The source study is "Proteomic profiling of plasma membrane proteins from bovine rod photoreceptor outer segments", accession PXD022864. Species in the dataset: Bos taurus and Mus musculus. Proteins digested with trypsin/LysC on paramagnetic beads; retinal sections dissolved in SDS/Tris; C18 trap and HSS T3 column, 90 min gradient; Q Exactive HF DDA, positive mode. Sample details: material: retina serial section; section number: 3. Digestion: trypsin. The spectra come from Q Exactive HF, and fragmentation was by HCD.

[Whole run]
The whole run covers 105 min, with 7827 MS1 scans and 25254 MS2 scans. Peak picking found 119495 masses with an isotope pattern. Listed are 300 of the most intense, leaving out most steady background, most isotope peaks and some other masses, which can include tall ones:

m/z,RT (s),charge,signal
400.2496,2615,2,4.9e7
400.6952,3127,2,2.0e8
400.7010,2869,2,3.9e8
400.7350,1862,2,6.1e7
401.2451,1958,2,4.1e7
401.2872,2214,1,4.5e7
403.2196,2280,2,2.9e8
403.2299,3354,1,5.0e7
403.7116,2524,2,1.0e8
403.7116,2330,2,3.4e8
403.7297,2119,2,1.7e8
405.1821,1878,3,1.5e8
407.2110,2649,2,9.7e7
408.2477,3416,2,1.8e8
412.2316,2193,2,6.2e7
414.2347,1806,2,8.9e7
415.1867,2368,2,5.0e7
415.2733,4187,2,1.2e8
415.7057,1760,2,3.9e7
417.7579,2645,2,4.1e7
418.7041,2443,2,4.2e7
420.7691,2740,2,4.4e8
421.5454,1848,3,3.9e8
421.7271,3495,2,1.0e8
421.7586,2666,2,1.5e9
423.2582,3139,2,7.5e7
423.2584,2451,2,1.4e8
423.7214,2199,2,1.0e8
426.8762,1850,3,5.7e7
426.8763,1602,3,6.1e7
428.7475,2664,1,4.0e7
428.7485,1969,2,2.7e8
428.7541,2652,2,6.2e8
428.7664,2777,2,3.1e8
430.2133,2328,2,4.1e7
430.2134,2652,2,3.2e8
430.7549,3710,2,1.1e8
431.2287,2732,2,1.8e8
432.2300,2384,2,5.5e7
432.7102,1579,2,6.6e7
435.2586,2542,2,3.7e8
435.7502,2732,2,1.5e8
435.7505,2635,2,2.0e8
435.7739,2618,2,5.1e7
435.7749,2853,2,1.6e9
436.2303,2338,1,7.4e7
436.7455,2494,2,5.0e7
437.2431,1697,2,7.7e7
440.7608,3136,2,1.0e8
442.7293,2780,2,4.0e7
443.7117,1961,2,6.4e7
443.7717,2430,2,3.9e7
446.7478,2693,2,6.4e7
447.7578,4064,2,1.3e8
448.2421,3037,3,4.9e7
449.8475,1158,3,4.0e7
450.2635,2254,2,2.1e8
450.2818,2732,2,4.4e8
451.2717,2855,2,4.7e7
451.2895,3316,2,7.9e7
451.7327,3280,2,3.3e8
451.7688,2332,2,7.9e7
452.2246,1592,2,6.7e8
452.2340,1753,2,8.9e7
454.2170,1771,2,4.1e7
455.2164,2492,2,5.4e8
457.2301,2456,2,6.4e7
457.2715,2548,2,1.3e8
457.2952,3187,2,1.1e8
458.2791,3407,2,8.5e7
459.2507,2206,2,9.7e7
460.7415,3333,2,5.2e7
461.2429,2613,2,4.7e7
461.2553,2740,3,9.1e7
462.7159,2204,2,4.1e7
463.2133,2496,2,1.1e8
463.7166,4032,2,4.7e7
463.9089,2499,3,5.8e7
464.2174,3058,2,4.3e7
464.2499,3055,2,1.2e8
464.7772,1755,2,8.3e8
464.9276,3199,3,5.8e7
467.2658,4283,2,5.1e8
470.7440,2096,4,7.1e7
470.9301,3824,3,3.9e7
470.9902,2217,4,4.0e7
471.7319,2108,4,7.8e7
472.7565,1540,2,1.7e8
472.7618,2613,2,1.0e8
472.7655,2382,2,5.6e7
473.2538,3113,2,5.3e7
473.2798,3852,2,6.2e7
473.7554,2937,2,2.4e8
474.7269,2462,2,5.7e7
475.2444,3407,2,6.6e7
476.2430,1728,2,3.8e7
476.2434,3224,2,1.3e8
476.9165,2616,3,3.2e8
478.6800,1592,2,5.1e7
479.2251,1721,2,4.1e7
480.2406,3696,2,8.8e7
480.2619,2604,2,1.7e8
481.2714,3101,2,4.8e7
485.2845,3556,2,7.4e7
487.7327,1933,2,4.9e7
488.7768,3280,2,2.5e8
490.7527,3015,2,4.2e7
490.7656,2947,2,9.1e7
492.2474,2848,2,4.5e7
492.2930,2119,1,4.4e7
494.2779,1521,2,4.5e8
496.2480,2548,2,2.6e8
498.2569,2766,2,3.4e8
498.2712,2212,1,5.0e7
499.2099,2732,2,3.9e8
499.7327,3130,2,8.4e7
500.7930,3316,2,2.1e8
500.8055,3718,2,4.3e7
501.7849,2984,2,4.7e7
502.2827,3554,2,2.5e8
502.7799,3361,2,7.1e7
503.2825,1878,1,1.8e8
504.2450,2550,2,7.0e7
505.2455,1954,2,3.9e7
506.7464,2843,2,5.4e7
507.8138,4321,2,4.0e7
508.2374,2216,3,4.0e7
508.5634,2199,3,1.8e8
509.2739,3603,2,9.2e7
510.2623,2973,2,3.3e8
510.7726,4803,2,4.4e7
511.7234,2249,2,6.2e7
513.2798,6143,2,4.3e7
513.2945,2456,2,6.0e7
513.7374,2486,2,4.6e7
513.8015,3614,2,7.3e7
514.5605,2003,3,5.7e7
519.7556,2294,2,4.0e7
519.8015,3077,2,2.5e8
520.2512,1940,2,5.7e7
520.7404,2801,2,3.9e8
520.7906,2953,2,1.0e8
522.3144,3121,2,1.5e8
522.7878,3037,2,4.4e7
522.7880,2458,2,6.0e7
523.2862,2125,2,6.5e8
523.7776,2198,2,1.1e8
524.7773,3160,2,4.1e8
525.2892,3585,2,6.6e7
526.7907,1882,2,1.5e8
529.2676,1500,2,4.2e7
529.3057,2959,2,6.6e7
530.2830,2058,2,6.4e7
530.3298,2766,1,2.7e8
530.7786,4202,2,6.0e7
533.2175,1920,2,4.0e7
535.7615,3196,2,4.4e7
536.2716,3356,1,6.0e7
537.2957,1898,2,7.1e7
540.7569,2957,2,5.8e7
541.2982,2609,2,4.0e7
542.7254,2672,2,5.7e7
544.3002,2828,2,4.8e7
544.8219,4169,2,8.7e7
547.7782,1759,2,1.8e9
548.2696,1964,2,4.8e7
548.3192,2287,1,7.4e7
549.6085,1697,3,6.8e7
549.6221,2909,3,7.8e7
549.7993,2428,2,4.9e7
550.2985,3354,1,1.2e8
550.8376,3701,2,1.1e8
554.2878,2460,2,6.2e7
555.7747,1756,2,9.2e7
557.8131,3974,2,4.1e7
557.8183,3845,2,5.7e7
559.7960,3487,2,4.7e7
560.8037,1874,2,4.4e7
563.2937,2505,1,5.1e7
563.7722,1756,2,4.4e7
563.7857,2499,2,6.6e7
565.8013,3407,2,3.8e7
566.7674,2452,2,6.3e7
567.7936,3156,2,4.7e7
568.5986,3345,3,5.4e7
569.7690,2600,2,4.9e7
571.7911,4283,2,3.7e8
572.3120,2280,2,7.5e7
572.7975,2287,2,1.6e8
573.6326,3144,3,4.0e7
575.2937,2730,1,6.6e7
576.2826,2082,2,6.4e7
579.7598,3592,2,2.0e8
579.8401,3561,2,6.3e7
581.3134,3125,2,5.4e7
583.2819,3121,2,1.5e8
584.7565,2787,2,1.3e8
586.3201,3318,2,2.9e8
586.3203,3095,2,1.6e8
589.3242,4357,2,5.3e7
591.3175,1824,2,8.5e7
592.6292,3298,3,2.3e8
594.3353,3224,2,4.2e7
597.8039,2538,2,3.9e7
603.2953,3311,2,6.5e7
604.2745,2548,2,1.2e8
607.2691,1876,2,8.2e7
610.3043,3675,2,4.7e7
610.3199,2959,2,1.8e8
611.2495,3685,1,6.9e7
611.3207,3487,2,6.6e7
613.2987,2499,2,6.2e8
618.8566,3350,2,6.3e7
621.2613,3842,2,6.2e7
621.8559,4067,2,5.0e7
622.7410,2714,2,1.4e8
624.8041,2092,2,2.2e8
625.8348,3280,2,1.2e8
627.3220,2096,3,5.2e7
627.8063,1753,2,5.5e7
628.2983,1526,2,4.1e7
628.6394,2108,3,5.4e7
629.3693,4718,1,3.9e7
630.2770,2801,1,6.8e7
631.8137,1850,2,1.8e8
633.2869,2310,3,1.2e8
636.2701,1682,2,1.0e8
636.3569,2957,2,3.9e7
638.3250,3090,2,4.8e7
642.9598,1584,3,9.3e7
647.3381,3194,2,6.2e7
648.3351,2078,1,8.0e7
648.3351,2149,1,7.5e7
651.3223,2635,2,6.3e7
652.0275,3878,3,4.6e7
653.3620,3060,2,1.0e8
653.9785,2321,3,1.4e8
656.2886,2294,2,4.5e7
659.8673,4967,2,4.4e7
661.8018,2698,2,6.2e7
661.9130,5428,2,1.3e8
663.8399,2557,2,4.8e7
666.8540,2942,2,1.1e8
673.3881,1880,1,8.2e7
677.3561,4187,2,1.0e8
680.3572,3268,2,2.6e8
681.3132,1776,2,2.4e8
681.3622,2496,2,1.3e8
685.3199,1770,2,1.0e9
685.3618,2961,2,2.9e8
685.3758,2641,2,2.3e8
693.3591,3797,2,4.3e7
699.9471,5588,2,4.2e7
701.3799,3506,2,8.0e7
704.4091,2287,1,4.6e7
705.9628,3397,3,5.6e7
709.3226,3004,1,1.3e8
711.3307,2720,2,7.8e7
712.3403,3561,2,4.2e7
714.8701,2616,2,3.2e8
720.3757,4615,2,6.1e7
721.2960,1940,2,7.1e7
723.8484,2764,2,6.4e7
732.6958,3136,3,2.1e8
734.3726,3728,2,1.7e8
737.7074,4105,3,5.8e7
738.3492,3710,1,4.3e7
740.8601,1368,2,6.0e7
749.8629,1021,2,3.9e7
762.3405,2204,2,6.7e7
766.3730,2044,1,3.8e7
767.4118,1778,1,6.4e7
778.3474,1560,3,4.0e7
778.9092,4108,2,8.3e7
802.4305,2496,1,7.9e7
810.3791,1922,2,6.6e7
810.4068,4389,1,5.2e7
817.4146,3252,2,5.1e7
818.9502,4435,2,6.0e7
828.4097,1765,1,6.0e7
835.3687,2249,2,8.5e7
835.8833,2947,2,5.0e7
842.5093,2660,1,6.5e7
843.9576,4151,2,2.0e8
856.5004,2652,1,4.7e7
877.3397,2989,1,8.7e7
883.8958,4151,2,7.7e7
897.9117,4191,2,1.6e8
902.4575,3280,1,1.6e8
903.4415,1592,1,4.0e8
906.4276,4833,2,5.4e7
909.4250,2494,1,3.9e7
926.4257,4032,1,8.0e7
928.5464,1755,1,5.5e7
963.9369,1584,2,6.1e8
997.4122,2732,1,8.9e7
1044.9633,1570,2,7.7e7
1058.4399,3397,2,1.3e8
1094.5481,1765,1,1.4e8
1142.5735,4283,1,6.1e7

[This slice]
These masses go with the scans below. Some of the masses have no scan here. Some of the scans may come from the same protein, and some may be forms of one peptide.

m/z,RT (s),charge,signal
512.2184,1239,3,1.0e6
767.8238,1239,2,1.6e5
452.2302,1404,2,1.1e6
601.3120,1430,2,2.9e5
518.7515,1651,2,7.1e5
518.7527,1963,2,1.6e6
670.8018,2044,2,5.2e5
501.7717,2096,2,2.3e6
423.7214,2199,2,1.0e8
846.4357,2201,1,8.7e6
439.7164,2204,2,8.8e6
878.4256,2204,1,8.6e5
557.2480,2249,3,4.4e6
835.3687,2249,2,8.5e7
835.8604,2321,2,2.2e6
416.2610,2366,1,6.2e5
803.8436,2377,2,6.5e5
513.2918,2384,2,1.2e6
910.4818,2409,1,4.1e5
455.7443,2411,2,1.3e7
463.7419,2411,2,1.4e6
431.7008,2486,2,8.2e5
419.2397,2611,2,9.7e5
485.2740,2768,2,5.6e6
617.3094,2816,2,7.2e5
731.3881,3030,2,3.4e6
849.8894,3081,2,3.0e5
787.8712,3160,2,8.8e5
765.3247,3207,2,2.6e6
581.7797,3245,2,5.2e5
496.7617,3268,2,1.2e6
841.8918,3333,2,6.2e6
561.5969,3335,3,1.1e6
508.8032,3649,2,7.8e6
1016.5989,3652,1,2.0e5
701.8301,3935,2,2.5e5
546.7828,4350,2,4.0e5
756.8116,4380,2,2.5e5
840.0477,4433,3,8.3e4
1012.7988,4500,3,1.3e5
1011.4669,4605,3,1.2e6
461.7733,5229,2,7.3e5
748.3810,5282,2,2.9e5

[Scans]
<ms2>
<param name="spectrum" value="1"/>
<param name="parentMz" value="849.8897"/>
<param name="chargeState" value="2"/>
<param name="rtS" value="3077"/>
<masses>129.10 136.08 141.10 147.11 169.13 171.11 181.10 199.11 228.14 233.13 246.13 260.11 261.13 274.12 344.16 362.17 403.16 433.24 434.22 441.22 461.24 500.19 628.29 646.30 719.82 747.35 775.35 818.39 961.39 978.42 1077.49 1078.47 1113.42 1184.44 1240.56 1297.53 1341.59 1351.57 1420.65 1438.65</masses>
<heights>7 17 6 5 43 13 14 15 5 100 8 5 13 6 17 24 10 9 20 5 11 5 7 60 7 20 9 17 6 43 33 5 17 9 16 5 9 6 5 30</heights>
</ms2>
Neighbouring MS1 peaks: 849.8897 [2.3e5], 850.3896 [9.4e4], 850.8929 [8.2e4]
Annotation:
147.11,y1 +K
434.22,y4 +GTE
646.30,y6 +PD
747.35,y7 +T
818.39,y8 +A
978.42,y9 +C(cam)
1077.49,y10 +V
1240.56,y11 +Y
1341.59,y12 +T
1438.65,y13 +P
719.82,y13++
261.13,b2 +M(ox)L
129.10,y1-H2O
628.29,y6-H2O
961.39,y9-NH3
1420.65,y13-H2O
441.22,b4-H2O
233.13,a2
171.11,internal PT-CO
181.10,internal PT-H2O
199.11,internal PT
260.11,internal VC(cam)
344.16,internal PTY-H2O
362.17,internal PTY
461.24,internal PTYV
136.08,immonium Y
Assignment: M(ox)LPTYVC(cam)ATPDGTEK (99%)
Protein: Hexokinase-2 (Hk2, O08528)

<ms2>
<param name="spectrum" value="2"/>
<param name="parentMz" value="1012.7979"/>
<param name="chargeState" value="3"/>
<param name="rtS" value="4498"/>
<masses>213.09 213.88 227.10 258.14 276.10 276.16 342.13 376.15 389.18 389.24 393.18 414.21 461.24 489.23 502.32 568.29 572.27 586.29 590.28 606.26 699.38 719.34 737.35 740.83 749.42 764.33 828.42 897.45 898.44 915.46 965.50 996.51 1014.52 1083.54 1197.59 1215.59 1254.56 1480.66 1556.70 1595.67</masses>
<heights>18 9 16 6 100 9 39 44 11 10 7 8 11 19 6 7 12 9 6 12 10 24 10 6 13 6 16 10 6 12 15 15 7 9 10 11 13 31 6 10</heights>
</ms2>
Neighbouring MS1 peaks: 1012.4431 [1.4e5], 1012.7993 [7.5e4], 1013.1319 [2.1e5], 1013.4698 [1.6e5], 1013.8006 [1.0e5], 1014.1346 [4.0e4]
Annotation:
276.16,y2 +EK
389.24,y3 +L
502.32,y4 +L
749.42,y6 +GW(kyn)
965.50,y8 +SE
1254.56,y10 +C(cam)E
1480.66,y12 +PE
740.83,y12++
1595.67,y13 +D
414.21,b3 +YLH
586.29,b5 +TA
699.38,b6 +L
828.42,b7 +E
915.46,b8 +S
1014.52,b9 +V
1215.59,b11 +SN
1556.70,b14 +PED
258.14,y2-H2O
568.29,b5-H2O
897.45,b8-H2O
996.51,b9-H2O
1083.54,b10-H2O
1197.59,b11-H2O
213.09,internal DP
227.10,internal PE
342.13,internal PED
Assignment: YLHTALESVSNPEDPEC(cam)ESEGW(kyn)LLEK (85%); alternatively none of these (15%)
Protein: Peripherin-2 (Prph2, P15499)

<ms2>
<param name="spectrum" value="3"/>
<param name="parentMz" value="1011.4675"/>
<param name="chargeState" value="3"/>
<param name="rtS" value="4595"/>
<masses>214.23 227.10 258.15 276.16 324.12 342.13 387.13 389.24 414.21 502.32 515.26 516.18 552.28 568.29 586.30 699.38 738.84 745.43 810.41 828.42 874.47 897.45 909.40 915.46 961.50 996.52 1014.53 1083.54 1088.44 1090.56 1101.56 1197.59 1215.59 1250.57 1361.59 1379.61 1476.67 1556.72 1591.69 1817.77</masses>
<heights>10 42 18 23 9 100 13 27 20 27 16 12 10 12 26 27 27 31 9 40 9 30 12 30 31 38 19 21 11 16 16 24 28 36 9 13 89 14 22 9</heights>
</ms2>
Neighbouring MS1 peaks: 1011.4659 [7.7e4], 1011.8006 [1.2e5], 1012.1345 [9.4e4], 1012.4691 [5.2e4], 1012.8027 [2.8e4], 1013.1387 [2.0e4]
Against scan 2, this peptide measures about 3.99 Da lighter. Shared peaks include scan 2's b7, b8, b9, b11, b14, y2, y3 and y4. Shifted by that mass, divided by the ion's charge: that scan's y6 to 745.43, y8 to 961.50, y10 to 1250.57, y12 to 1476.67, y12++ to 738.84.
Annotation:
276.16,y2 +EK
389.24,y3 +L
502.32,y4 +L
745.43,y6 +GW
874.47,y7 +E
961.50,y8 +S
1250.57,y10 +C(cam)E
1379.61,y11 +E
1476.67,y12 +P
738.84,y12++
1591.69,y13 +D
909.40,y15++ +PE
414.21,b3 +YLH
515.26,b4 +T
586.30,b5 +A
699.38,b6 +L
828.42,b7 +E
915.46,b8 +S
1014.53,b9 +V
1101.56,b10 +S
1215.59,b11 +N
1556.72,b14 +PED
258.15,y2-H2O
1361.59,y11-H2O
810.41,b7-H2O
897.45,b8-H2O
996.52,b9-H2O
1083.54,b10-H2O
1197.59,b11-H2O
227.10,internal PE
324.12,internal PED-H2O
342.13,internal PED
387.13,internal PEC(cam)
516.18,internal PEC(cam)E
Assignment: YLHTALESVSNPEDPEC(cam)ESEGWLLEK (99%)
Protein: Peripherin-2 (Prph2, P15499)

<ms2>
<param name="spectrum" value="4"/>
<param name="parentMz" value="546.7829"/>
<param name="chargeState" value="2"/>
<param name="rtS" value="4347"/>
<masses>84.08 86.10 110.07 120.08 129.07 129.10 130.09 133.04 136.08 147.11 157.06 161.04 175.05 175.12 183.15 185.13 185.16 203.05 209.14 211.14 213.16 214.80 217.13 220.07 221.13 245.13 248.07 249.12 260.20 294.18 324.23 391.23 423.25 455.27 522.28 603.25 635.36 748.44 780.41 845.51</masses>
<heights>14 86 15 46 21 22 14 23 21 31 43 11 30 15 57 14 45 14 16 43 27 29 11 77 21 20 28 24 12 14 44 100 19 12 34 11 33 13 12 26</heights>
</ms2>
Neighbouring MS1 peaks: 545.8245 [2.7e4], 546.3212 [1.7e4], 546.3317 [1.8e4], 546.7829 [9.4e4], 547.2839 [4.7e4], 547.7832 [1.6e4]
Annotation:
147.11,y1 +K
294.18,y2 +F
391.23,y3 +P
522.28,y4 +M
635.36,y5 +I
748.44,y6 +I
423.25,y7++ +P
248.07,b2 +C(cam)S
129.10,y1-H2O
130.09,y1-NH3
133.04,a1
220.07,a2
183.15,internal PI-CO
211.14,internal PI
245.13,internal IM
324.23,internal PII
455.27,internal PIIM
84.08,immonium K-NH3
86.10,immonium L/I
120.08,immonium F
Assignment: C(cam)SPIIMPFK (99%)
Protein: Ensconsin (Map7, O88735)

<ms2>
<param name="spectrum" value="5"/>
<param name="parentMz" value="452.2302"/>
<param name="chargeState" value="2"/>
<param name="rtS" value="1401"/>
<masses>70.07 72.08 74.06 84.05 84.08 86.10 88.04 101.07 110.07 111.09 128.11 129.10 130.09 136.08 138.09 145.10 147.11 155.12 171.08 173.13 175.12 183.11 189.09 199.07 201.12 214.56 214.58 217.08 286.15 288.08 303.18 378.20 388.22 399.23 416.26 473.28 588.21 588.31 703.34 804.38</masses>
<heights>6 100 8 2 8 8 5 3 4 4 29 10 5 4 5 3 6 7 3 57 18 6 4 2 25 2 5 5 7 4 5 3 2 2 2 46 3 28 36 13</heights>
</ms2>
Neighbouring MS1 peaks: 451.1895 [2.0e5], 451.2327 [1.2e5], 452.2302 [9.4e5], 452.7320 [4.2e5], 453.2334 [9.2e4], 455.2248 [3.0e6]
Annotation:
175.12,y1 +R
303.18,y2 +Q
416.26,y3 +L
473.28,y4 +G
588.31,y5 +N(deam)
703.34,y6 +D
804.38,y7 +T
201.12,b2 +VT
286.15,y2-NH3
399.23,y3-NH3
183.11,b2-H2O
173.13,a2
189.09,internal TD-CO
199.07,internal TD-H2O
217.08,internal TD
288.08,internal DN(deam)G
72.08,immonium V
74.06,immonium T
84.05,immonium Q-NH3
86.10,immonium L/I
88.04,immonium D
101.07,immonium Q
Assignment: VTDN(deam)GLQR (99%)
Protein: Hexokinase-2 (Hk2, O08528)

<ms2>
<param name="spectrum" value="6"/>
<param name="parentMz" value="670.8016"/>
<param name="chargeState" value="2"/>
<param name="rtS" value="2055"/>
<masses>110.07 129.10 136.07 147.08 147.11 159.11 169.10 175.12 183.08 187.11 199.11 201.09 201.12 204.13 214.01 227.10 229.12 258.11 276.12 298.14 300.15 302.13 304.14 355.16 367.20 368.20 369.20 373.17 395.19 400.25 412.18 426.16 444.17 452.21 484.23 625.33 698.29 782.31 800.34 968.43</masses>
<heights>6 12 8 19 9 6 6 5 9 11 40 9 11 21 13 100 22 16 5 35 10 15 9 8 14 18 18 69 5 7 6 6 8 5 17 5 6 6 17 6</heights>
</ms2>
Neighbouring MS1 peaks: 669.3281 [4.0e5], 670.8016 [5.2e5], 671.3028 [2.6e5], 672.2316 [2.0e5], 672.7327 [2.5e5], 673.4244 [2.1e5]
Annotation:
147.08,y2 +AG
276.12,y3 +E
373.17,y4 +P
229.12,b2 +VE
300.15,b3 +A
800.34,b9
968.43,b11 +PA
258.11,y3-H2O
355.16,y4-H2O
201.12,a2
298.14,internal APE
395.19,internal PAPE
Assignment: VEAEGADAGPAPEAG (90%)
Protein: Peripherin-2 (Prph2, P15499)

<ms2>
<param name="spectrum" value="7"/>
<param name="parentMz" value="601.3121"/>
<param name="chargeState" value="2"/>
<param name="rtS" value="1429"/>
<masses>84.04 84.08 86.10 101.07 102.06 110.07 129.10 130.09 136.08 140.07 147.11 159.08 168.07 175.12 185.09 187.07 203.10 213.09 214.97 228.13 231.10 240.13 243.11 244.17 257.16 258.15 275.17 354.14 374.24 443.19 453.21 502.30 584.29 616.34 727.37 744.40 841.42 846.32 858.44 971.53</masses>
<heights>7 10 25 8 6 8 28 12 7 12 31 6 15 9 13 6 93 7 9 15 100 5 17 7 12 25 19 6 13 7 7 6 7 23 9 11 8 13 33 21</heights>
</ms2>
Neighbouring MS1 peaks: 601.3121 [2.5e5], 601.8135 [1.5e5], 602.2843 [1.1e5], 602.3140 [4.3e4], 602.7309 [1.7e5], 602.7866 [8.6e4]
Annotation:
147.11,y1 +K
275.17,y2 +Q
374.24,y3 +V
502.30,y4 +Q
616.34,y5 +N
744.40,y6 +Q
858.44,y7 +N
971.53,y8 +L
231.10,b2 +TE
129.10,y1-H2O
130.09,y1-NH3
257.16,y2-H2O
258.15,y2-NH3
727.37,y6-NH3
841.42,y7-NH3
213.09,b2-H2O
203.10,a2
228.13,internal LN
243.11,internal NQ
84.04,immonium E-H2O
84.08,immonium K-NH3
86.10,immonium L/I
101.07,immonium Q
102.06,immonium E
Assignment: TELNQNQVQK (99%)
Protein: Hexokinase-2 (Hk2, O08528)

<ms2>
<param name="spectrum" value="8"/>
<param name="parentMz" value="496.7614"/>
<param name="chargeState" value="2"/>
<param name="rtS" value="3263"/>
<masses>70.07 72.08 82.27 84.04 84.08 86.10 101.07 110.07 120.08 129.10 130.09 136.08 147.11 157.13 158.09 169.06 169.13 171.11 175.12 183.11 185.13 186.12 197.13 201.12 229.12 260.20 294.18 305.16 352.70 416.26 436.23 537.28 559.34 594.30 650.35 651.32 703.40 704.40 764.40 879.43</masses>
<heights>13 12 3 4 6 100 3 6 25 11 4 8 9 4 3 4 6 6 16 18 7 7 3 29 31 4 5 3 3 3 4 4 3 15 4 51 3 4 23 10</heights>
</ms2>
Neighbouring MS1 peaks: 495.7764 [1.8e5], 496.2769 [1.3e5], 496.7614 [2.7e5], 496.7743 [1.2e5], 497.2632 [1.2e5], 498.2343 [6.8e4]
Annotation:
175.12,y1 +R
436.23,y3 +NF
537.28,y4 +T
594.30,y5 +G
651.32,y6 +G
764.40,y7 +L
879.43,y8 +D
229.12,b2 +LD
158.09,y1-NH3
305.16,y2-NH3
201.12,a2
171.11,internal LG
86.10,immonium L/I
120.08,immonium F
Assignment: LDLGGTNFR (99%)
Protein: Hexokinase-2 (Hk2, O08528) (or a close relative)

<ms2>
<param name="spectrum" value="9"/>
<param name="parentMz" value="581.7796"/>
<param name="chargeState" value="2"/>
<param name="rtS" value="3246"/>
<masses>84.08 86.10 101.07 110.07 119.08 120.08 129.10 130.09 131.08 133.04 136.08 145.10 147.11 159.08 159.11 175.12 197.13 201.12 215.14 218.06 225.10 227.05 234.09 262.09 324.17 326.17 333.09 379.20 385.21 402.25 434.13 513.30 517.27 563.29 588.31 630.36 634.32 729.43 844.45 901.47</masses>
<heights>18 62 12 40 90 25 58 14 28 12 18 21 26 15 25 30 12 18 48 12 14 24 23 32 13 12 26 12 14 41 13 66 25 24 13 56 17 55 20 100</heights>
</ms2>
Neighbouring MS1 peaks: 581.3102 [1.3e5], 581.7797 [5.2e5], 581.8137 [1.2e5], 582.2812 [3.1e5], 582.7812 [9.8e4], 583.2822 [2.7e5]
Annotation:
175.12,y1 +R
402.25,y3 +NL
517.27,y4 +D
630.36,y5 +L
729.43,y6 +V
844.45,y7 +D
901.47,y8 +G
262.09,b2 +TC(cam)
434.13,b4 +GD
234.09,a2
333.09,internal C(cam)GD
86.10,immonium L/I
133.04,immonium C(cam)
Assignment: TC(cam)GDVLDNLR (99%)
Protein: Spermine synthase (Sms, P97355)

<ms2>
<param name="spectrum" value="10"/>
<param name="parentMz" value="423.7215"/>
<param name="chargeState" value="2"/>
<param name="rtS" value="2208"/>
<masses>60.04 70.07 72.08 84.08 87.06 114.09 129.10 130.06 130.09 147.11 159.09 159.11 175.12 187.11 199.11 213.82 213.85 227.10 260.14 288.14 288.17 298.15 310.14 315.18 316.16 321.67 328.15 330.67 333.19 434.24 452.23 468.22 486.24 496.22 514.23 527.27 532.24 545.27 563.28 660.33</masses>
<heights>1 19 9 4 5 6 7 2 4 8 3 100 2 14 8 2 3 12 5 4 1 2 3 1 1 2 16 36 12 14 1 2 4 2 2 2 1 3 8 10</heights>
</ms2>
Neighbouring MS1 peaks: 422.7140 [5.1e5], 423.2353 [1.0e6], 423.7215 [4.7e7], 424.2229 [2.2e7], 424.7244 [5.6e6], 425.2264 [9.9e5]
Annotation:
147.11,y1 +K
333.19,y2 +W
434.24,y3 +T
563.28,y4 +E
660.33,y5 +P
330.67,y5++
187.11,b2 +SV
129.10,y1-H2O
130.09,y1-NH3
315.18,y2-H2O
316.16,y2-NH3
545.27,y4-H2O
321.67,y5-H2O++
60.04,a1
159.11,a2
199.11,internal PE-CO
227.10,internal PE
260.14,internal TW-CO
288.14,internal TW
310.14,internal PET-H2O
328.15,internal PET
514.23,internal PETW
70.07,immonium P
72.08,immonium V
84.08,immonium K-NH3
159.09,immonium W
Assignment: SVPETWK (99%)
Protein: Peripherin-2 (Prph2, P15499)

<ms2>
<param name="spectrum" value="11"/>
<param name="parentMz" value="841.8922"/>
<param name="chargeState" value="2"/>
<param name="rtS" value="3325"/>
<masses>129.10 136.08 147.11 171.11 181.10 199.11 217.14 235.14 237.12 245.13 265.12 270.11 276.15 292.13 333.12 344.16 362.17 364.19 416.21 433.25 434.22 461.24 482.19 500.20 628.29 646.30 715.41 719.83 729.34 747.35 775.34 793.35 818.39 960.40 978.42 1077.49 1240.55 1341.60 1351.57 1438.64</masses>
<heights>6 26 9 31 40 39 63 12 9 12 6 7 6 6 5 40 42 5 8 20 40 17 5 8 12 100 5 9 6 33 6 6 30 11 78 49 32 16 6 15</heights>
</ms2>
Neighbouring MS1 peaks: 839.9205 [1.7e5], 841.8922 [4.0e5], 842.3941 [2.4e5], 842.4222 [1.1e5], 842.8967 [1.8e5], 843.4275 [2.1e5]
Compared with scan 1, this peptide measures about 15.99 Da lighter. Recurring here: that scan's y7, y8, y9, y10, y11, y12, y13 and y13++. Shifted by that mass: that scan's b2 to 245.13.
Annotation:
147.11,y1 +K
276.15,y2 +E
434.22,y4 +GT
646.30,y6 +PD
747.35,y7 +T
818.39,y8 +A
978.42,y9 +C(cam)
1077.49,y10 +V
1240.55,y11 +Y
1341.60,y12 +T
1438.64,y13 +P
719.83,y13++
245.13,b2 +ML
129.10,y1-H2O
416.21,y4-H2O
628.29,y6-H2O
729.34,y7-H2O
960.40,y9-H2O
217.14,a2
171.11,internal PT-CO
181.10,internal PT-H2O
199.11,internal PT
237.12,internal TY-CO
265.12,internal TY
270.11,internal PDG
333.12,internal C(cam)AT
344.16,internal PTY-H2O
362.17,internal PTY
364.19,internal TYV
461.24,internal PTYV
500.20,internal PDGTE
136.08,immonium Y
Assignment: MLPTYVC(cam)ATPDGTEK (99%)
Protein: Hexokinase-2 (Hk2, O08528)

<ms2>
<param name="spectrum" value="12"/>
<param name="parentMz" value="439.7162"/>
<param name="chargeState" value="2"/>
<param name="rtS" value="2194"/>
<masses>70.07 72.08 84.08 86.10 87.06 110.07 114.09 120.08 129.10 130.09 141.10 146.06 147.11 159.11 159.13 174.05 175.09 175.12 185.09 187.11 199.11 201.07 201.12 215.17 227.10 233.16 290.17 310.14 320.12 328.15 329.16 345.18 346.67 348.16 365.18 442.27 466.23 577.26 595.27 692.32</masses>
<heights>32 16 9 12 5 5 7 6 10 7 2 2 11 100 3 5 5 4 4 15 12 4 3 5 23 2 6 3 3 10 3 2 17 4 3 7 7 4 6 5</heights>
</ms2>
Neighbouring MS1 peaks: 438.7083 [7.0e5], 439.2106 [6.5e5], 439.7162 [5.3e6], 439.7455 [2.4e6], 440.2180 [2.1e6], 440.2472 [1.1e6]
Against scan 10, the neutral mass is about 31.99 Da heavier. Shared peaks include that scan's b2 and y1. Shifted by that mass, divided by the ion's charge: that scan's y2 to 365.18, y3 to 466.23, y4 to 595.27, y5 to 692.32, y5++ to 346.67.
Annotation:
147.11,y1 +K
365.18,y2 +W(diox)
466.23,y3 +T
595.27,y4 +E
692.32,y5 +P
346.67,y5++
187.11,b2 +SV
129.10,y1-H2O
130.09,y1-NH3
348.16,y2-NH3
577.26,y4-H2O
159.11,a2
199.11,internal PE-CO
227.10,internal PE
310.14,internal PET-H2O
320.12,internal TW(diox)
328.15,internal PET
70.07,immonium P
72.08,immonium V
84.08,immonium K-NH3
Assignment: SVPETW(diox)K (90%)
Protein: Peripherin-2 (Prph2, P15499)

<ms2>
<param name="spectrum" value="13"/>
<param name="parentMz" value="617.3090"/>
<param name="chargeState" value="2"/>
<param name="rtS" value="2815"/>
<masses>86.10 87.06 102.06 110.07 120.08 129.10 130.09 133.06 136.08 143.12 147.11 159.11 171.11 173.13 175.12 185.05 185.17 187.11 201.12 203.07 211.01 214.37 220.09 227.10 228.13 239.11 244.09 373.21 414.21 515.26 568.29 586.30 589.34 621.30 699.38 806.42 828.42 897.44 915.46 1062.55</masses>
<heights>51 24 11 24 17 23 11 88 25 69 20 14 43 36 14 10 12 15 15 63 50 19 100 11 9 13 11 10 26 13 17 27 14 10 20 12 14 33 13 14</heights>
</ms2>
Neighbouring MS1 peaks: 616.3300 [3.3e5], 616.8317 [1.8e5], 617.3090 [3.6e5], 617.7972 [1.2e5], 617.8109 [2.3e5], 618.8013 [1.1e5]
Compared with scan 3, the neutral mass is about 1798.78 Da lighter. Recurring here: that scan's b3, b4, b5, b6, b7 and b8.
Annotation:
133.06,y1 +N
220.09,y2 +S
414.21,b3 +YLH
515.26,b4 +T
586.30,b5 +A
699.38,b6 +L
828.42,b7 +E
915.46,b8 +S
203.07,y2-NH3
568.29,b5-H2O
897.44,b8-H2O
159.11,internal SV-CO
187.11,internal SV
239.11,internal HT
86.10,immonium L/I
87.06,immonium N
102.06,immonium E
110.07,immonium H
136.08,immonium Y
Assignment: YLHTALESVSN (99%)
Protein: Peripherin-2 (Prph2, P15499)

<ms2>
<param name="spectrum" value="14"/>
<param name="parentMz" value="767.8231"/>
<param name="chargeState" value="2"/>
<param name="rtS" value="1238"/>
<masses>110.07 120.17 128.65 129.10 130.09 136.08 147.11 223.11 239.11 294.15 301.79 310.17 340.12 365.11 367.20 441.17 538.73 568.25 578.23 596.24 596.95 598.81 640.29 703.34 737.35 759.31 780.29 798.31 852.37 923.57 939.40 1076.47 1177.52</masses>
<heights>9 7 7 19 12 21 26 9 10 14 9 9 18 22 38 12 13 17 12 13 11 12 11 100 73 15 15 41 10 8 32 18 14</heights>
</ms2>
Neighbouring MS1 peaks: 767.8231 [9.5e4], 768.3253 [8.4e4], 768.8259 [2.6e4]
Annotation:
147.11,y1 +K
310.17,y2 +Y
367.20,y3 +G
640.29,y6 +ASD
737.35,y7 +P
852.37,y8 +D
939.40,y9 +S
1076.47,y10 +H
538.73,y10++
1177.52,y11 +T
596.24,b7
798.31,b9 +SD
129.10,y1-H2O
130.09,y1-NH3
340.12,b5-H2O
441.17,b6-H2O
578.23,b7-H2O
780.29,b9-H2O
568.25,a7
759.31,p-NH3++
239.11,internal TH
110.07,immonium H
136.08,immonium Y
Assignment: GGDGATHSDPASDGYK (99%)
Protein: Ensconsin (Map7, O88735)

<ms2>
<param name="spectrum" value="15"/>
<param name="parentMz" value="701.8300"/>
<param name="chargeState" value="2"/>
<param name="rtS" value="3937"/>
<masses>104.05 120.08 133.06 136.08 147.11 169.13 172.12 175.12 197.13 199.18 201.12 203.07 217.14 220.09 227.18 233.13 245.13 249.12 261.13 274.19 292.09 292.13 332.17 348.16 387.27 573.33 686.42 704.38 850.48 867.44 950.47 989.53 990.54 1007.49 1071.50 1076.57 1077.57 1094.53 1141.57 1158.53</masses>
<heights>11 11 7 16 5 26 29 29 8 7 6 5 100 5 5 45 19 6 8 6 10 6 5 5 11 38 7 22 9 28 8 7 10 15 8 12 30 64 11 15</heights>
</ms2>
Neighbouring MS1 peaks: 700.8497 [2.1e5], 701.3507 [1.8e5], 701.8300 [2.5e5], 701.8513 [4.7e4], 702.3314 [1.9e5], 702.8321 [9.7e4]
Annotation:
175.12,y1 +R
274.19,y2 +V
387.27,y3 +L
573.33,y5 +GE
704.38,y6 +M
867.44,y7 +Y
1071.50,y9 +GM(ox)
1158.53,y10 +S
245.13,b2 +MI
332.17,b3 +S
1007.49,y9-CH4SO
1094.53,y10-CH4SO
217.14,a2
201.12,internal IS
292.09,internal SGM(ox)
104.05,immonium M
136.08,immonium Y
Assignment: MISGM(ox)YMGELVR (99%)
Protein: Hexokinase-2 (Hk2, O08528)

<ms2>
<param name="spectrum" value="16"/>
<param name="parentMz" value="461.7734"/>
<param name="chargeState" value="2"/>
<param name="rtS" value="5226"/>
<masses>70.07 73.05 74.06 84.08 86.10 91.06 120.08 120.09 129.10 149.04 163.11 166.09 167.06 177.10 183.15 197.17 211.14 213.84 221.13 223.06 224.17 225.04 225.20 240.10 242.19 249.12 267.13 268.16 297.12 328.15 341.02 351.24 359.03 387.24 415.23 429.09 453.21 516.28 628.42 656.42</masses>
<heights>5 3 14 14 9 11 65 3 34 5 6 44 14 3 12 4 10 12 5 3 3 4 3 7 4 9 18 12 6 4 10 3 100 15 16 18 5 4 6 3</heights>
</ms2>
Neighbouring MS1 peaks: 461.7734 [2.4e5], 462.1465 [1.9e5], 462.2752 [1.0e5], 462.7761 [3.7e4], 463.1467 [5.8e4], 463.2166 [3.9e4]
Annotation:
166.09,y1 +F
267.13,y2 +T
242.19,b2 +KL
656.42,b6
249.12,y2-H2O
453.21,y4-H2O
224.17,b2-H2O
628.42,a6
268.16,internal PLG
415.23,internal PLGF
516.28,internal PLGFT
70.07,immonium P
74.06,immonium T
84.08,immonium K-NH3
86.10,immonium L/I
120.08,immonium F
Assignment: KLPLGFTF (40%); alternatively none of these (60%)
Protein: Hexokinase-2 (Hk2, O08528) (or a close relative), if the peptide is right

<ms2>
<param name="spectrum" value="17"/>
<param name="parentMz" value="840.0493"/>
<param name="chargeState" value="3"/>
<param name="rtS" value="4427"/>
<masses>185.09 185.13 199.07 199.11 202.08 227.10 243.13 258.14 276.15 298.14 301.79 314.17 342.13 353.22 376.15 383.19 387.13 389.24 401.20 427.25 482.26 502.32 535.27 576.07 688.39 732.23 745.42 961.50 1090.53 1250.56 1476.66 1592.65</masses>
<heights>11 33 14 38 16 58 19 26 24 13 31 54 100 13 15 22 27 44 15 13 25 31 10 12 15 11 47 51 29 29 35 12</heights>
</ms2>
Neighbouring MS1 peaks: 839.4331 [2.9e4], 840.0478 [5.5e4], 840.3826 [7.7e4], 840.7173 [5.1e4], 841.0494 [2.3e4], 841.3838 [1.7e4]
Against scan 3, the neutral mass is about 514.25 Da lighter. Recurring here: scan 3's y2, y3, y4, y6, y8, y10 and y12. Shifted by that mass: that scan's b6 to 185.13 (b2 here), b7 to 314.17 (b3 here), b8 to 401.20 (b4 here).
Annotation:
276.15,y2 +EK
389.24,y3 +L
502.32,y4 +L
688.39,y5 +W
745.42,y6 +G
961.50,y8 +SE
1090.53,y9 +E
1250.56,y10 +C(cam)
1476.66,y12 +PE
185.13,b2 +AL
314.17,b3 +E
401.20,b4 +S
258.14,y2-H2O
383.19,b4-H2O
482.26,b5-H2O
199.11,internal PE-CO
202.08,internal SN
227.10,internal PE
243.13,internal LE
342.13,internal PED
387.13,internal PEC(cam)
Assignment: ALESVSNPEDPEC(cam)ESEGWLLEK (99%)
Protein: Peripherin-2 (Prph2, P15499)

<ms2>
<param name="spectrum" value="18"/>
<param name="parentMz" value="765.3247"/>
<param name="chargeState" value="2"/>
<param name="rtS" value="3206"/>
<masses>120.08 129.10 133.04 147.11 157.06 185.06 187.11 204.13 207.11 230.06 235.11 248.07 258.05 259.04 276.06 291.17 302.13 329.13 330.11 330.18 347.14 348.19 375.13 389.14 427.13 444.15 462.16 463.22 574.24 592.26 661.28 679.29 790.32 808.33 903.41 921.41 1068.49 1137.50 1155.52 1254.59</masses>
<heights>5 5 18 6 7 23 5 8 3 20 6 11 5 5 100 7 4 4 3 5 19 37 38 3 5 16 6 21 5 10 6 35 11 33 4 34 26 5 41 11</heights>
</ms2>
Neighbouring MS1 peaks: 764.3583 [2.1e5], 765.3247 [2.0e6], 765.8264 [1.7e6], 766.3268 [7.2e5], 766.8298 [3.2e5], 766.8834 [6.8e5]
Annotation:
147.11,y1 +K
204.13,y2 +G
291.17,y3 +S
348.19,y4 +G
463.22,y5 +D
592.26,y6 +E
679.29,y7 +S
808.33,y8 +E
921.41,y9 +L
1068.49,y10 +F
1155.52,y11 +S
1254.59,y12 +V
276.06,b2 +C(cam)D
375.13,b3 +V
462.16,b4 +S
129.10,y1-H2O
187.11,y2-NH3
330.18,y4-H2O
574.24,y6-H2O
661.28,y7-H2O
790.32,y8-H2O
903.41,y9-H2O
1137.50,y11-H2O
258.05,b2-H2O
444.15,b4-H2O
133.04,a1
248.07,a2
347.14,a3
207.11,internal SF-CO
235.11,internal SF
302.13,internal DVS
120.08,immonium F
Assignment: C(cam)DVSFLESEDGSGK (99%)
Protein: Hexokinase-2 (Hk2, O08528)

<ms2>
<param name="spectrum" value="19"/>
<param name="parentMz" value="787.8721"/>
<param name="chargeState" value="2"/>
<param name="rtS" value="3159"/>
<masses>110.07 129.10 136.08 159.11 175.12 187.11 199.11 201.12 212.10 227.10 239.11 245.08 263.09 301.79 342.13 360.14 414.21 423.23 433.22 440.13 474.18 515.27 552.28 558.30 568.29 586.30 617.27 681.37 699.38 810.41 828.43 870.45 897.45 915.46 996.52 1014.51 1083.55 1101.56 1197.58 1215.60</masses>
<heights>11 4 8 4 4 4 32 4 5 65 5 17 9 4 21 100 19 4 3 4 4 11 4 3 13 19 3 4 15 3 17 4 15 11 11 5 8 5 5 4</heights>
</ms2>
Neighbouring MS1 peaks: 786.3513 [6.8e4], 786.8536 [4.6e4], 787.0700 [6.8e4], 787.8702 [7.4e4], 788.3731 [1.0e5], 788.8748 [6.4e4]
Compared with scan 13, this peptide measures about 341.13 Da heavier. The peaks in common include that scan's b3, b4, b5, b6, b7 and b8. Moved by the same mass: that scan's y1 to 474.18 (y4 here).
Annotation:
263.09,y2 +ED
360.14,y3 +P
474.18,y4 +N
414.21,b3 +YLH
515.27,b4 +T
586.30,b5 +A
699.38,b6 +L
828.43,b7 +E
915.46,b8 +S
1101.56,b10 +VS
1215.60,b11 +N
245.08,y2-H2O
342.13,y3-H2O
568.29,b5-H2O
681.37,b6-H2O
810.41,b7-H2O
897.45,b8-H2O
996.52,b9-H2O
1083.55,b10-H2O
1197.58,b11-H2O
558.30,a5
159.11,internal SV-CO
187.11,internal SV
199.11,internal PE-CO
212.10,internal NP
227.10,internal PE
239.11,internal HT
423.23,internal LHTA
110.07,immonium H
136.08,immonium Y
Assignment: YLHTALESVSNPED (99%)
Protein: Peripherin-2 (Prph2, P15499)

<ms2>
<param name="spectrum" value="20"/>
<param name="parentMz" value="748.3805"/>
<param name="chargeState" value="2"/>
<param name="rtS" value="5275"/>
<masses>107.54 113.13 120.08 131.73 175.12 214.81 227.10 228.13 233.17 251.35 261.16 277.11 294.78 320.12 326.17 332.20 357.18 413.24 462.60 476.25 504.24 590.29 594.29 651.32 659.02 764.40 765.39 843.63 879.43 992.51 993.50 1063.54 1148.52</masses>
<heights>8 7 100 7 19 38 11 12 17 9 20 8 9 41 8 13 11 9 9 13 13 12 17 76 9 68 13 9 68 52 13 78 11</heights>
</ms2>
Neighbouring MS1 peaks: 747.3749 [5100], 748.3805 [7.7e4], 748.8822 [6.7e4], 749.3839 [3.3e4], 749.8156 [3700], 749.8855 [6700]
Compared with scan 8, the neutral mass is about 503.24 Da heavier. Shared peaks include that scan's y1, y5, y6, y7 and y8.
Annotation:
175.12,y1 +R
594.29,y5
651.32,y6 +G
764.40,y7 +L
879.43,y8 +D
992.51,y9 +L
1063.54,y10 +A
320.12,b3 +GDF
504.24,b5 +LA
476.25,a5
228.13,internal LGG
233.17,internal FL-CO
261.16,internal FL
332.20,internal FLA
120.08,immonium F
Assignment: GDFLALDLGGTNFR (99%)
Protein: Hexokinase-2 (Hk2, O08528) (or a close relative)

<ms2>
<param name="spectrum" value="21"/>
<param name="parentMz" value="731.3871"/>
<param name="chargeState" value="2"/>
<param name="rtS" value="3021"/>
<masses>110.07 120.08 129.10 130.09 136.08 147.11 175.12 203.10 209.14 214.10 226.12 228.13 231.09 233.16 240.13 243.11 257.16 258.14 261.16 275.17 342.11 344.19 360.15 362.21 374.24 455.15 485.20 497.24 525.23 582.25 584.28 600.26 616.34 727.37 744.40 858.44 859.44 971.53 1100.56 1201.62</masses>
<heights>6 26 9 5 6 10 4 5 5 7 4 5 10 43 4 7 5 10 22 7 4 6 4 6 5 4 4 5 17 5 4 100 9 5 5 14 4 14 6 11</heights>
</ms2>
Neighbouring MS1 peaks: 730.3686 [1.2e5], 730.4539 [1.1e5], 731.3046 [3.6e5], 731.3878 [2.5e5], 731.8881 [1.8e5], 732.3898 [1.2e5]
Relative to scan 7, this peptide measures about 260.15 Da heavier. Shared peaks include that scan's y1, y2, y3, y5, y6, y7 and y8.
Annotation:
147.11,y1 +K
275.17,y2 +Q
374.24,y3 +V
616.34,y5 +NQ
744.40,y6 +Q
858.44,y7 +N
971.53,y8 +L
1100.56,y9 +E
1201.62,y10 +T
261.16,b2 +LF
362.21,b3 +T
129.10,y1-H2O
130.09,y1-NH3
257.16,y2-H2O
258.14,y2-NH3
727.37,y6-NH3
233.16,a2
228.13,internal LN
243.11,internal NQ
120.08,immonium F
Assignment: LFTELNQNQVQK (99%)
Protein: Hexokinase-2 (Hk2, O08528)

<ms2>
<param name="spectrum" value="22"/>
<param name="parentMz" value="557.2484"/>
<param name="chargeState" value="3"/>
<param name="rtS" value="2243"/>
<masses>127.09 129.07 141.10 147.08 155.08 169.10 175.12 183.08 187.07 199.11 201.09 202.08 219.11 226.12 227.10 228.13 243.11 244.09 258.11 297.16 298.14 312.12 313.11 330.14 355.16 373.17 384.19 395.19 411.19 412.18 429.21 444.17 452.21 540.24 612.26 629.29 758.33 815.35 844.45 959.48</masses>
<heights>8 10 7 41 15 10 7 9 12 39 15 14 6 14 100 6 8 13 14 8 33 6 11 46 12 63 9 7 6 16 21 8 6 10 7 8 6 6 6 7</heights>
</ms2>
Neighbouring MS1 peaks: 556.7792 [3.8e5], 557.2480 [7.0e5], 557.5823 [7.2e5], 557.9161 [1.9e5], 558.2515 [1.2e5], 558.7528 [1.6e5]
Against scan 6, this peptide measures about 329.13 Da heavier. Recurring here: that scan's y2 and y4. Shifted by that mass: scan 6's b3 to 629.29 (b6 here).
Annotation:
147.08,y2 +AG
373.17,y4 +PE
202.08,b2 +SN
330.14,b3 +Q
429.21,b4 +V
629.29,b6 +EA
758.33,b7 +E
815.35,b8 +G
129.07,y2-H2O
258.11,y3-H2O
355.16,y4-H2O
313.11,b3-NH3
412.18,b4-NH3
540.24,b5-H2O
612.26,b6-NH3
127.09,internal GP-CO
141.10,internal PA-CO
155.08,internal GP
169.10,internal PA
183.08,internal EA-H2O
187.07,internal EG
199.11,internal PE-CO
201.09,internal EA
226.12,internal AGP
227.10,internal PE
228.13,internal QV
243.11,internal NQ
244.09,internal GAD
297.16,internal AGPA
298.14,internal APE
395.19,internal PAPE
Assignment: SNQVEAEGADAGPAPEAG (90%)
Protein: Peripherin-2 (Prph2, P15499)

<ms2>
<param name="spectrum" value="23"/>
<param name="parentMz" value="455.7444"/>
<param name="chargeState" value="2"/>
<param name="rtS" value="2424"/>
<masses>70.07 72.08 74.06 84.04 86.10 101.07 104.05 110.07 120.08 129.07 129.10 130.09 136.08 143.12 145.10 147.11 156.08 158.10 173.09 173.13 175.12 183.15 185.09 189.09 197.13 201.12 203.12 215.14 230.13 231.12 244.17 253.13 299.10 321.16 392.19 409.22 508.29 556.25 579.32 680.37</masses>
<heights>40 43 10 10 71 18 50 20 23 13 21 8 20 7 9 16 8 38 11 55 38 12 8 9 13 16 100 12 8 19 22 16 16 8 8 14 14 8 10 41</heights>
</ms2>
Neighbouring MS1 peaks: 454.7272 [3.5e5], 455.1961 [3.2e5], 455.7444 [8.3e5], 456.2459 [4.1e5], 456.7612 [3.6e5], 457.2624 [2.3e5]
Annotation:
175.12,y1 +R
409.22,y3 +AY
508.29,y4 +V
579.32,y5 +A
680.37,y6 +T
231.12,b2 +MV
321.16,y2-NH3
392.19,y3-NH3
203.12,a2
145.10,internal TA-CO
173.09,internal TA
173.13,internal VT-CO
201.12,internal VT
72.08,immonium V
74.06,immonium T
104.05,immonium M
136.08,immonium Y
Assignment: MVTAVAYR (99%)
Protein: Hexokinase-2 (Hk2, O08528) (or a close relative)

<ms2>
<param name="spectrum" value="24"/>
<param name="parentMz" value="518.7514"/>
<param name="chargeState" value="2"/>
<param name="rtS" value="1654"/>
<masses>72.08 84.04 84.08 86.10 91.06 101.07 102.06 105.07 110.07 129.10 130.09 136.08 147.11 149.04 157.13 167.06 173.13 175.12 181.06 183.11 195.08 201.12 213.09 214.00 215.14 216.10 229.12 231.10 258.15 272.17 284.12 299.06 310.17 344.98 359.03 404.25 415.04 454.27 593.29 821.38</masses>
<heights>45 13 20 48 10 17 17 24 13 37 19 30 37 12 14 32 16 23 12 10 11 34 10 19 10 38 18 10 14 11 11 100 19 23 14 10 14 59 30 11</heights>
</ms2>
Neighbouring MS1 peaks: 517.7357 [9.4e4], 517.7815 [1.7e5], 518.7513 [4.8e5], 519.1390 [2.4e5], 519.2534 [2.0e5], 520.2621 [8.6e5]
Annotation:
147.11,y1 +K
404.25,y4 +GLS
229.12,b2 +VE
129.10,y1-H2O
130.09,y1-NH3
258.15,y5-NH3++
201.12,a2
72.08,immonium V
84.04,immonium E-H2O
84.08,immonium K-NH3
86.10,immonium L/I
101.07,immonium Q
102.06,immonium E
Assignment: VEM(ox)EQGLSK (70%); alternatively SQVEPADYK (10%); alternatively none of these (20%)
Another sequence also explains some of the peaks.
Protein: Hexokinase-2 (Hk2, O08528), if the peptide is right

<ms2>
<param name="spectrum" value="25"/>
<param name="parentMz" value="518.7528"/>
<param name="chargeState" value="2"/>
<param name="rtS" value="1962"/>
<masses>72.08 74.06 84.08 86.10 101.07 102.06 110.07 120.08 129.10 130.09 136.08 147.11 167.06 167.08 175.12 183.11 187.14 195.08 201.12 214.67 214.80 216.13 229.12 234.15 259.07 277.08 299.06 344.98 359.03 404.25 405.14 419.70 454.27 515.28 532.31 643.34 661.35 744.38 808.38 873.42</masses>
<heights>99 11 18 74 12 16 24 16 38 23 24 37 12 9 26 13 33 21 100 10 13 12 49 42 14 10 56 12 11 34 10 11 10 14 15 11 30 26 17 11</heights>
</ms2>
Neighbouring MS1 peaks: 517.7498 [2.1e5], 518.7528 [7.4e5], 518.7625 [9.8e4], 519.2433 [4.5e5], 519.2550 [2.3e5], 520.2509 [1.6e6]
Annotation:
147.11,y1 +K
234.15,y2 +S
404.25,y4 +GL
532.31,y5 +Q
661.35,y6 +E
808.38,y7 +M(ox)
229.12,b2 +VE
129.10,y1-H2O
130.09,y1-NH3
216.13,y2-H2O
515.28,y5-NH3
643.34,y6-H2O
201.12,a2
259.07,internal EM(ox)-H2O
277.08,internal EM(ox)
405.14,internal M(ox)EQ
72.08,immonium V
84.08,immonium K-NH3
86.10,immonium L/I
101.07,immonium Q
102.06,immonium E
Assignment: VEM(ox)EQGLSK (99%)
Protein: Hexokinase-2 (Hk2, O08528)

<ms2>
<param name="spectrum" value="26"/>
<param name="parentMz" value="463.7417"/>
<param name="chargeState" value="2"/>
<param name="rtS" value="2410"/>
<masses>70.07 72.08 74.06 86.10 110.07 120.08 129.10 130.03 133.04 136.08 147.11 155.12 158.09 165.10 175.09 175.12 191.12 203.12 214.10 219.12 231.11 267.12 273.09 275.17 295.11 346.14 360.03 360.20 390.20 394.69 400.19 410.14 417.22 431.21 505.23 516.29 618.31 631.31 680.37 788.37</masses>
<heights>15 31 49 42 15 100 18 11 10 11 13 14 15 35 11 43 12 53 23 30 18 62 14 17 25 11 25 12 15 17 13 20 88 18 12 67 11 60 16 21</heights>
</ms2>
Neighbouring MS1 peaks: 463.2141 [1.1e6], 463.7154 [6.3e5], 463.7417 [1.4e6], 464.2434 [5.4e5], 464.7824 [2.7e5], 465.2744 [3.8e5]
Annotation:
175.12,y1 +R
680.37,y6
158.09,y1-NH3
219.12,a2
72.08,immonium V
74.06,immonium T
136.08,immonium Y
Assignment: M(ox)VTAVAYR (35%); alternatively none of these (65%)
Protein: Hexokinase-2 (Hk2, O08528) (or a close relative), if the peptide is right

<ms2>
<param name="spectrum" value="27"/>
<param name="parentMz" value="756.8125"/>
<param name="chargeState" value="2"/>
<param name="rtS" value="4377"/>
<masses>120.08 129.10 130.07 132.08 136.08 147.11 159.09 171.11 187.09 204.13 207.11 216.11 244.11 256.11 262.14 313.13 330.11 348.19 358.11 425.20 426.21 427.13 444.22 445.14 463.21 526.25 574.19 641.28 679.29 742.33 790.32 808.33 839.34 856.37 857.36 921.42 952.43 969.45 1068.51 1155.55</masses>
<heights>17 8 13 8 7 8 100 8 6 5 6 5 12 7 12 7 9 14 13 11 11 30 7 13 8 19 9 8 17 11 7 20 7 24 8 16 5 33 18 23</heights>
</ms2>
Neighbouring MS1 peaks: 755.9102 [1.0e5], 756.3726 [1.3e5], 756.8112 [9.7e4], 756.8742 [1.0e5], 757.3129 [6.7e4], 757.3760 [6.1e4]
Relative to scan 18, the neutral mass is about 17.02 Da lighter. The peaks in common include that scan's y1, y2, y4, y5, y7, y8 and y9. Shifted by that mass: scan 18's b3 to 358.11, b4 to 445.14.
Annotation:
147.11,y1 +K
204.13,y2 +G
348.19,y4 +GS
463.21,y5 +D
679.29,y7 +SE
808.33,y8 +E
921.42,y9 +L
358.11,b3 +C(pyrocam)DV
445.14,b4 +S
129.10,y1-H2O
790.32,y8-H2O
427.13,b4-H2O
574.19,b5-H2O
330.11,a3
120.08,immonium F
Assignment: C(pyrocam)DVSFLESEDGSGK (70%); alternatively none of these (30%)
Protein: Hexokinase-2 (Hk2, O08528), if the peptide is right

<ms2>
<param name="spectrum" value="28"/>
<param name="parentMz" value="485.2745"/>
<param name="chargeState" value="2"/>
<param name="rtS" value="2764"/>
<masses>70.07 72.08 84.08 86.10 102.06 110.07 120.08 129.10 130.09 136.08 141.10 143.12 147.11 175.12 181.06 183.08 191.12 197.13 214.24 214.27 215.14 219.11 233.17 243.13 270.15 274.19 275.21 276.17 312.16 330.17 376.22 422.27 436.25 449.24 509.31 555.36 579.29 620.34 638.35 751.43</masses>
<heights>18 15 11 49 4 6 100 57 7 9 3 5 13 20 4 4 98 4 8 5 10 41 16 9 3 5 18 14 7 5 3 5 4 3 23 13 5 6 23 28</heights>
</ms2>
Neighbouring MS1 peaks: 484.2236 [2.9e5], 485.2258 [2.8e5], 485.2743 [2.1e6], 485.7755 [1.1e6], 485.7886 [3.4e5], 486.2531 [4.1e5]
Annotation:
147.11,y1 +K
275.21,y2 +K
422.27,y3 +F
509.31,y4 +S
638.35,y5 +E
751.43,y6 +L
376.22,y6++
219.11,b2 +AF
129.10,y1-H2O
130.09,y1-NH3
620.34,y5-H2O
191.12,a2
215.14,internal LE-CO
243.13,internal LE
276.17,internal FK
312.16,internal LES-H2O
330.17,internal LES
84.08,immonium K-NH3
86.10,immonium L/I
102.06,immonium E
120.08,immonium F
Assignment: AFLESFKK (99%)
Protein: Peripherin-2 (Prph2, P15499)

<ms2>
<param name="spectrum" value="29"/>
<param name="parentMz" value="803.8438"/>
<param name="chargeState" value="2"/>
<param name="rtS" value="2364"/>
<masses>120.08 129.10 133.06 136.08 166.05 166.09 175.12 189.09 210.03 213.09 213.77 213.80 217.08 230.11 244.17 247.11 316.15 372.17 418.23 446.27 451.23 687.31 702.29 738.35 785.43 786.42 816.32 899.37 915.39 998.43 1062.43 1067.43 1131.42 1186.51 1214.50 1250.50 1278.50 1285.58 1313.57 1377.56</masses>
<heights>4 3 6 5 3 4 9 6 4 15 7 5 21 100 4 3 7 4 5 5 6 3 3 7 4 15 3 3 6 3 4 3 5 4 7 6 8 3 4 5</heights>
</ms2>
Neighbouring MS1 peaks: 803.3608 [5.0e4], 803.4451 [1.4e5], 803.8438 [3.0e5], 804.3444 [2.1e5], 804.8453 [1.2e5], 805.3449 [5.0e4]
Annotation:
133.06,y1 +N
230.11,y2 +P
217.08,b2 +SE
316.15,b3 +V
1131.42,b10
1278.50,b11 +F
1377.56,b12 +V
213.09,y2-NH3
899.37,y8-NH3
1067.43,b10-CH4SO
1214.50,b11-CH4SO
1313.57,b12-CH4SO
189.09,a2
1250.50,a11
247.11,internal VM(ox)
372.17,internal SHF
120.08,immonium F
Assignment: SEVM(ox)NNSESHFVPN (80%); alternatively SEVMNNSESH(ox)FVPN (5%); alternatively none of these (15%)
The doubt is over which residue is modified.
Protein: Peripherin-2 (Prph2, P15499)

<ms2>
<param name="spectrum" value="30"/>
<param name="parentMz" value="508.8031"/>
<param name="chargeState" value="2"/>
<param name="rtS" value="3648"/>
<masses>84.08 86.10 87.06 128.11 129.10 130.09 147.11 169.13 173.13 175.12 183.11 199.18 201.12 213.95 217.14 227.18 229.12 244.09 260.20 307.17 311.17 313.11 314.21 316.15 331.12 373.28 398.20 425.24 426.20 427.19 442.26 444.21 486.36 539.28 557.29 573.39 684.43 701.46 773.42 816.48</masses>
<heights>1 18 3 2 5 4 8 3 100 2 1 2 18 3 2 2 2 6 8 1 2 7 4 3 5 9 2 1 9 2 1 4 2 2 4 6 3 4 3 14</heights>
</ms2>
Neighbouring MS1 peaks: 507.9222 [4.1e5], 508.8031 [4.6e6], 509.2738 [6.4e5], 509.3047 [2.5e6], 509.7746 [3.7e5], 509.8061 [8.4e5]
Annotation:
147.11,y1 +K
260.20,y2 +L
373.28,y3 +L
486.36,y4 +I
573.39,y5 +S
701.46,y6 +Q
816.48,y7 +D
201.12,b2 +SL
316.15,b3 +D
444.21,b4 +Q
129.10,y1-H2O
130.09,y1-NH3
684.43,y6-NH3
183.11,b2-H2O
426.20,b4-H2O
173.13,a2
199.18,internal IL-CO
227.18,internal IL
229.12,internal LD
244.09,internal DQ
313.11,internal DQS-H2O
314.21,internal SIL
331.12,internal DQS
442.26,internal QSIL
84.08,immonium K-NH3
86.10,immonium L/I
Assignment: SLDQSILLK (99%)
Protein: Hexokinase-2 (Hk2, O08528)

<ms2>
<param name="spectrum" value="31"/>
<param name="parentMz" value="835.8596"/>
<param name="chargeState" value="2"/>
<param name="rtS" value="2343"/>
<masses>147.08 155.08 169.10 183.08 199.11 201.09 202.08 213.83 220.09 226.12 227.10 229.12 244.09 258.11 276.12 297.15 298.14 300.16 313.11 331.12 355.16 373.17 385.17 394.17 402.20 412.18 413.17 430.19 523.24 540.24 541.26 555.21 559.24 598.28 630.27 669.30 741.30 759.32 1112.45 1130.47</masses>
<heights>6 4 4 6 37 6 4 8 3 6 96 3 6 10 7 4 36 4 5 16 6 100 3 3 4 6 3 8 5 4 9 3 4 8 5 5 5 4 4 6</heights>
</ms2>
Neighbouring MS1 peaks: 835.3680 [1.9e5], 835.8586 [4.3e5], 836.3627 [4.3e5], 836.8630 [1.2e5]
Relative to scan 22, this peptide measures about 0.98 Da heavier. Recurring here: that scan's b2, y2 and y4. Moved by the same mass: that scan's b3 to 331.12, b4 to 430.19, b6 to 630.27, b7 to 759.32.
Annotation:
147.08,y2 +AG
276.12,y3 +E
373.17,y4 +P
541.26,y6 +PA
598.28,y7 +G
202.08,b2 +SN
331.12,b3 +Q(deam)
430.19,b4 +V
559.24,b5 +E
630.27,b6 +A
759.32,b7 +E
1130.47,b12
258.11,y3-H2O
355.16,y4-H2O
523.24,y6-H2O
313.11,b3-H2O
412.18,b4-H2O
413.17,b4-NH3
741.30,b7-H2O
1112.45,b12-H2O
402.20,a4
155.08,internal GP
169.10,internal PA
183.08,internal EA-H2O
199.11,internal PE-CO
201.09,internal EA
226.12,internal AGP
227.10,internal PE
229.12,internal Q(deam)V
244.09,internal NQ(deam)
297.15,internal AGPA
298.14,internal APE
300.16,internal VEA
Assignment: SNQ(deam)VEAEGADAGPAPEAG (50%); alternatively SN(deam)QVEAEGADAGPAPEAG (45%)
The doubt is over which residue is modified.
Protein: Peripherin-2 (Prph2, P15499)

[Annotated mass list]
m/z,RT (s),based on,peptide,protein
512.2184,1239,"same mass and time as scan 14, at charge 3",GGDGATHSDPASDGYK,Map7
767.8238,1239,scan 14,GGDGATHSDPASDGYK,Map7
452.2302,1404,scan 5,VTDN(deam)GLQR,Hk2
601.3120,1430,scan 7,TELNQNQVQK,Hk2
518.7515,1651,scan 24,VEM(ox)EQGLSK (uncertain),"Hk2, if the peptide is right"
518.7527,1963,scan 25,VEM(ox)EQGLSK,Hk2
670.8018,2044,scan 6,VEAEGADAGPAPEAG,Prph2
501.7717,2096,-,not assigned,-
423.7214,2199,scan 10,SVPETWK,Prph2
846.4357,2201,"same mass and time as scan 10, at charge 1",SVPETWK,Prph2
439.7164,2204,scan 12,SVPETW(diox)K,Prph2
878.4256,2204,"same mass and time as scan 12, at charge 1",SVPETW(diox)K,Prph2
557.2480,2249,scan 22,SNQVEAEGADAGPAPEAG,Prph2
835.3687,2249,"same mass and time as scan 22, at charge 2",SNQVEAEGADAGPAPEAG,Prph2
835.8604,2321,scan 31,SNQ(deam)VEAEGADAGPAPEAG (site uncertain),Prph2
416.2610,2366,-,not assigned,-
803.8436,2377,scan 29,SEVM(ox)NNSESHFVPN (site uncertain),Prph2
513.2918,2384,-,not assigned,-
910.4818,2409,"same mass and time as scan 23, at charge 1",MVTAVAYR,Hk2 (or a close relative)
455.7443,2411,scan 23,MVTAVAYR,Hk2 (or a close relative)
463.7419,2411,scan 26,M(ox)VTAVAYR (only a guess),"Hk2 (or a close relative), if the peptide is right"
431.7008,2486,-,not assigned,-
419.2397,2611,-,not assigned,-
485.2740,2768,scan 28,AFLESFKK,Prph2
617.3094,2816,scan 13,YLHTALESVSN,Prph2
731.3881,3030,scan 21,LFTELNQNQVQK,Hk2
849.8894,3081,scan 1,M(ox)LPTYVC(cam)ATPDGTEK,Hk2
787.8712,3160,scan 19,YLHTALESVSNPED,Prph2
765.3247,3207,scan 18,C(cam)DVSFLESEDGSGK,Hk2
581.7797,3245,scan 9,TC(cam)GDVLDNLR,Sms
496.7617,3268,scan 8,LDLGGTNFR,Hk2 (or a close relative)
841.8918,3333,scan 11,MLPTYVC(cam)ATPDGTEK,Hk2
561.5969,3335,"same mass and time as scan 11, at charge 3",MLPTYVC(cam)ATPDGTEK,Hk2
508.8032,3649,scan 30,SLDQSILLK,Hk2
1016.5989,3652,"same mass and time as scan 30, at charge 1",SLDQSILLK,Hk2
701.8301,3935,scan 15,MISGM(ox)YMGELVR,Hk2
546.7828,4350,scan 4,C(cam)SPIIMPFK,Map7
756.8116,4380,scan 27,C(pyrocam)DVSFLESEDGSGK (uncertain),"Hk2, if the peptide is right"
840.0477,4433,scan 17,ALESVSNPEDPEC(cam)ESEGWLLEK,Prph2
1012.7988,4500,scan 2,YLHTALESVSNPEDPEC(cam)ESEGW(kyn)LLEK,Prph2
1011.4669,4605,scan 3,YLHTALESVSNPEDPEC(cam)ESEGWLLEK,Prph2
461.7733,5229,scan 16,KLPLGFTF (only a guess),"Hk2 (or a close relative), if the peptide is right"
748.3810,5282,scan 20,GDFLALDLGGTNFR,Hk2 (or a close relative)

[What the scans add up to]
- Scans 1, 5, 7, 8, 11, 15, 18, 20, 21, 23, 25 and 30: 11 peptides of Hexokinase-2 (Hk2, O08528). These scans cover residues 10-21, 83-91, 97-104, 296-307, 455-462, 493-501, 511-539, 610-618 and 886-899 of its 917 residues. 3 of the peptides could also come from a close relative. Scans 16, 24, 26 and 27 may belong here too.
- Scans 2, 3, 6, 10, 12, 13, 17, 19, 22, 28, 29 and 31: 9 peptides of Peripherin-2 (Prph2, P15499). These scans cover residues 49-62, 285-325 and 329-346 of its 346 residues.
- Scans 4 and 14: 2 peptides of Ensconsin (Map7, O88735). These scans cover residues 13-28 and 253-261 of its 730 residues.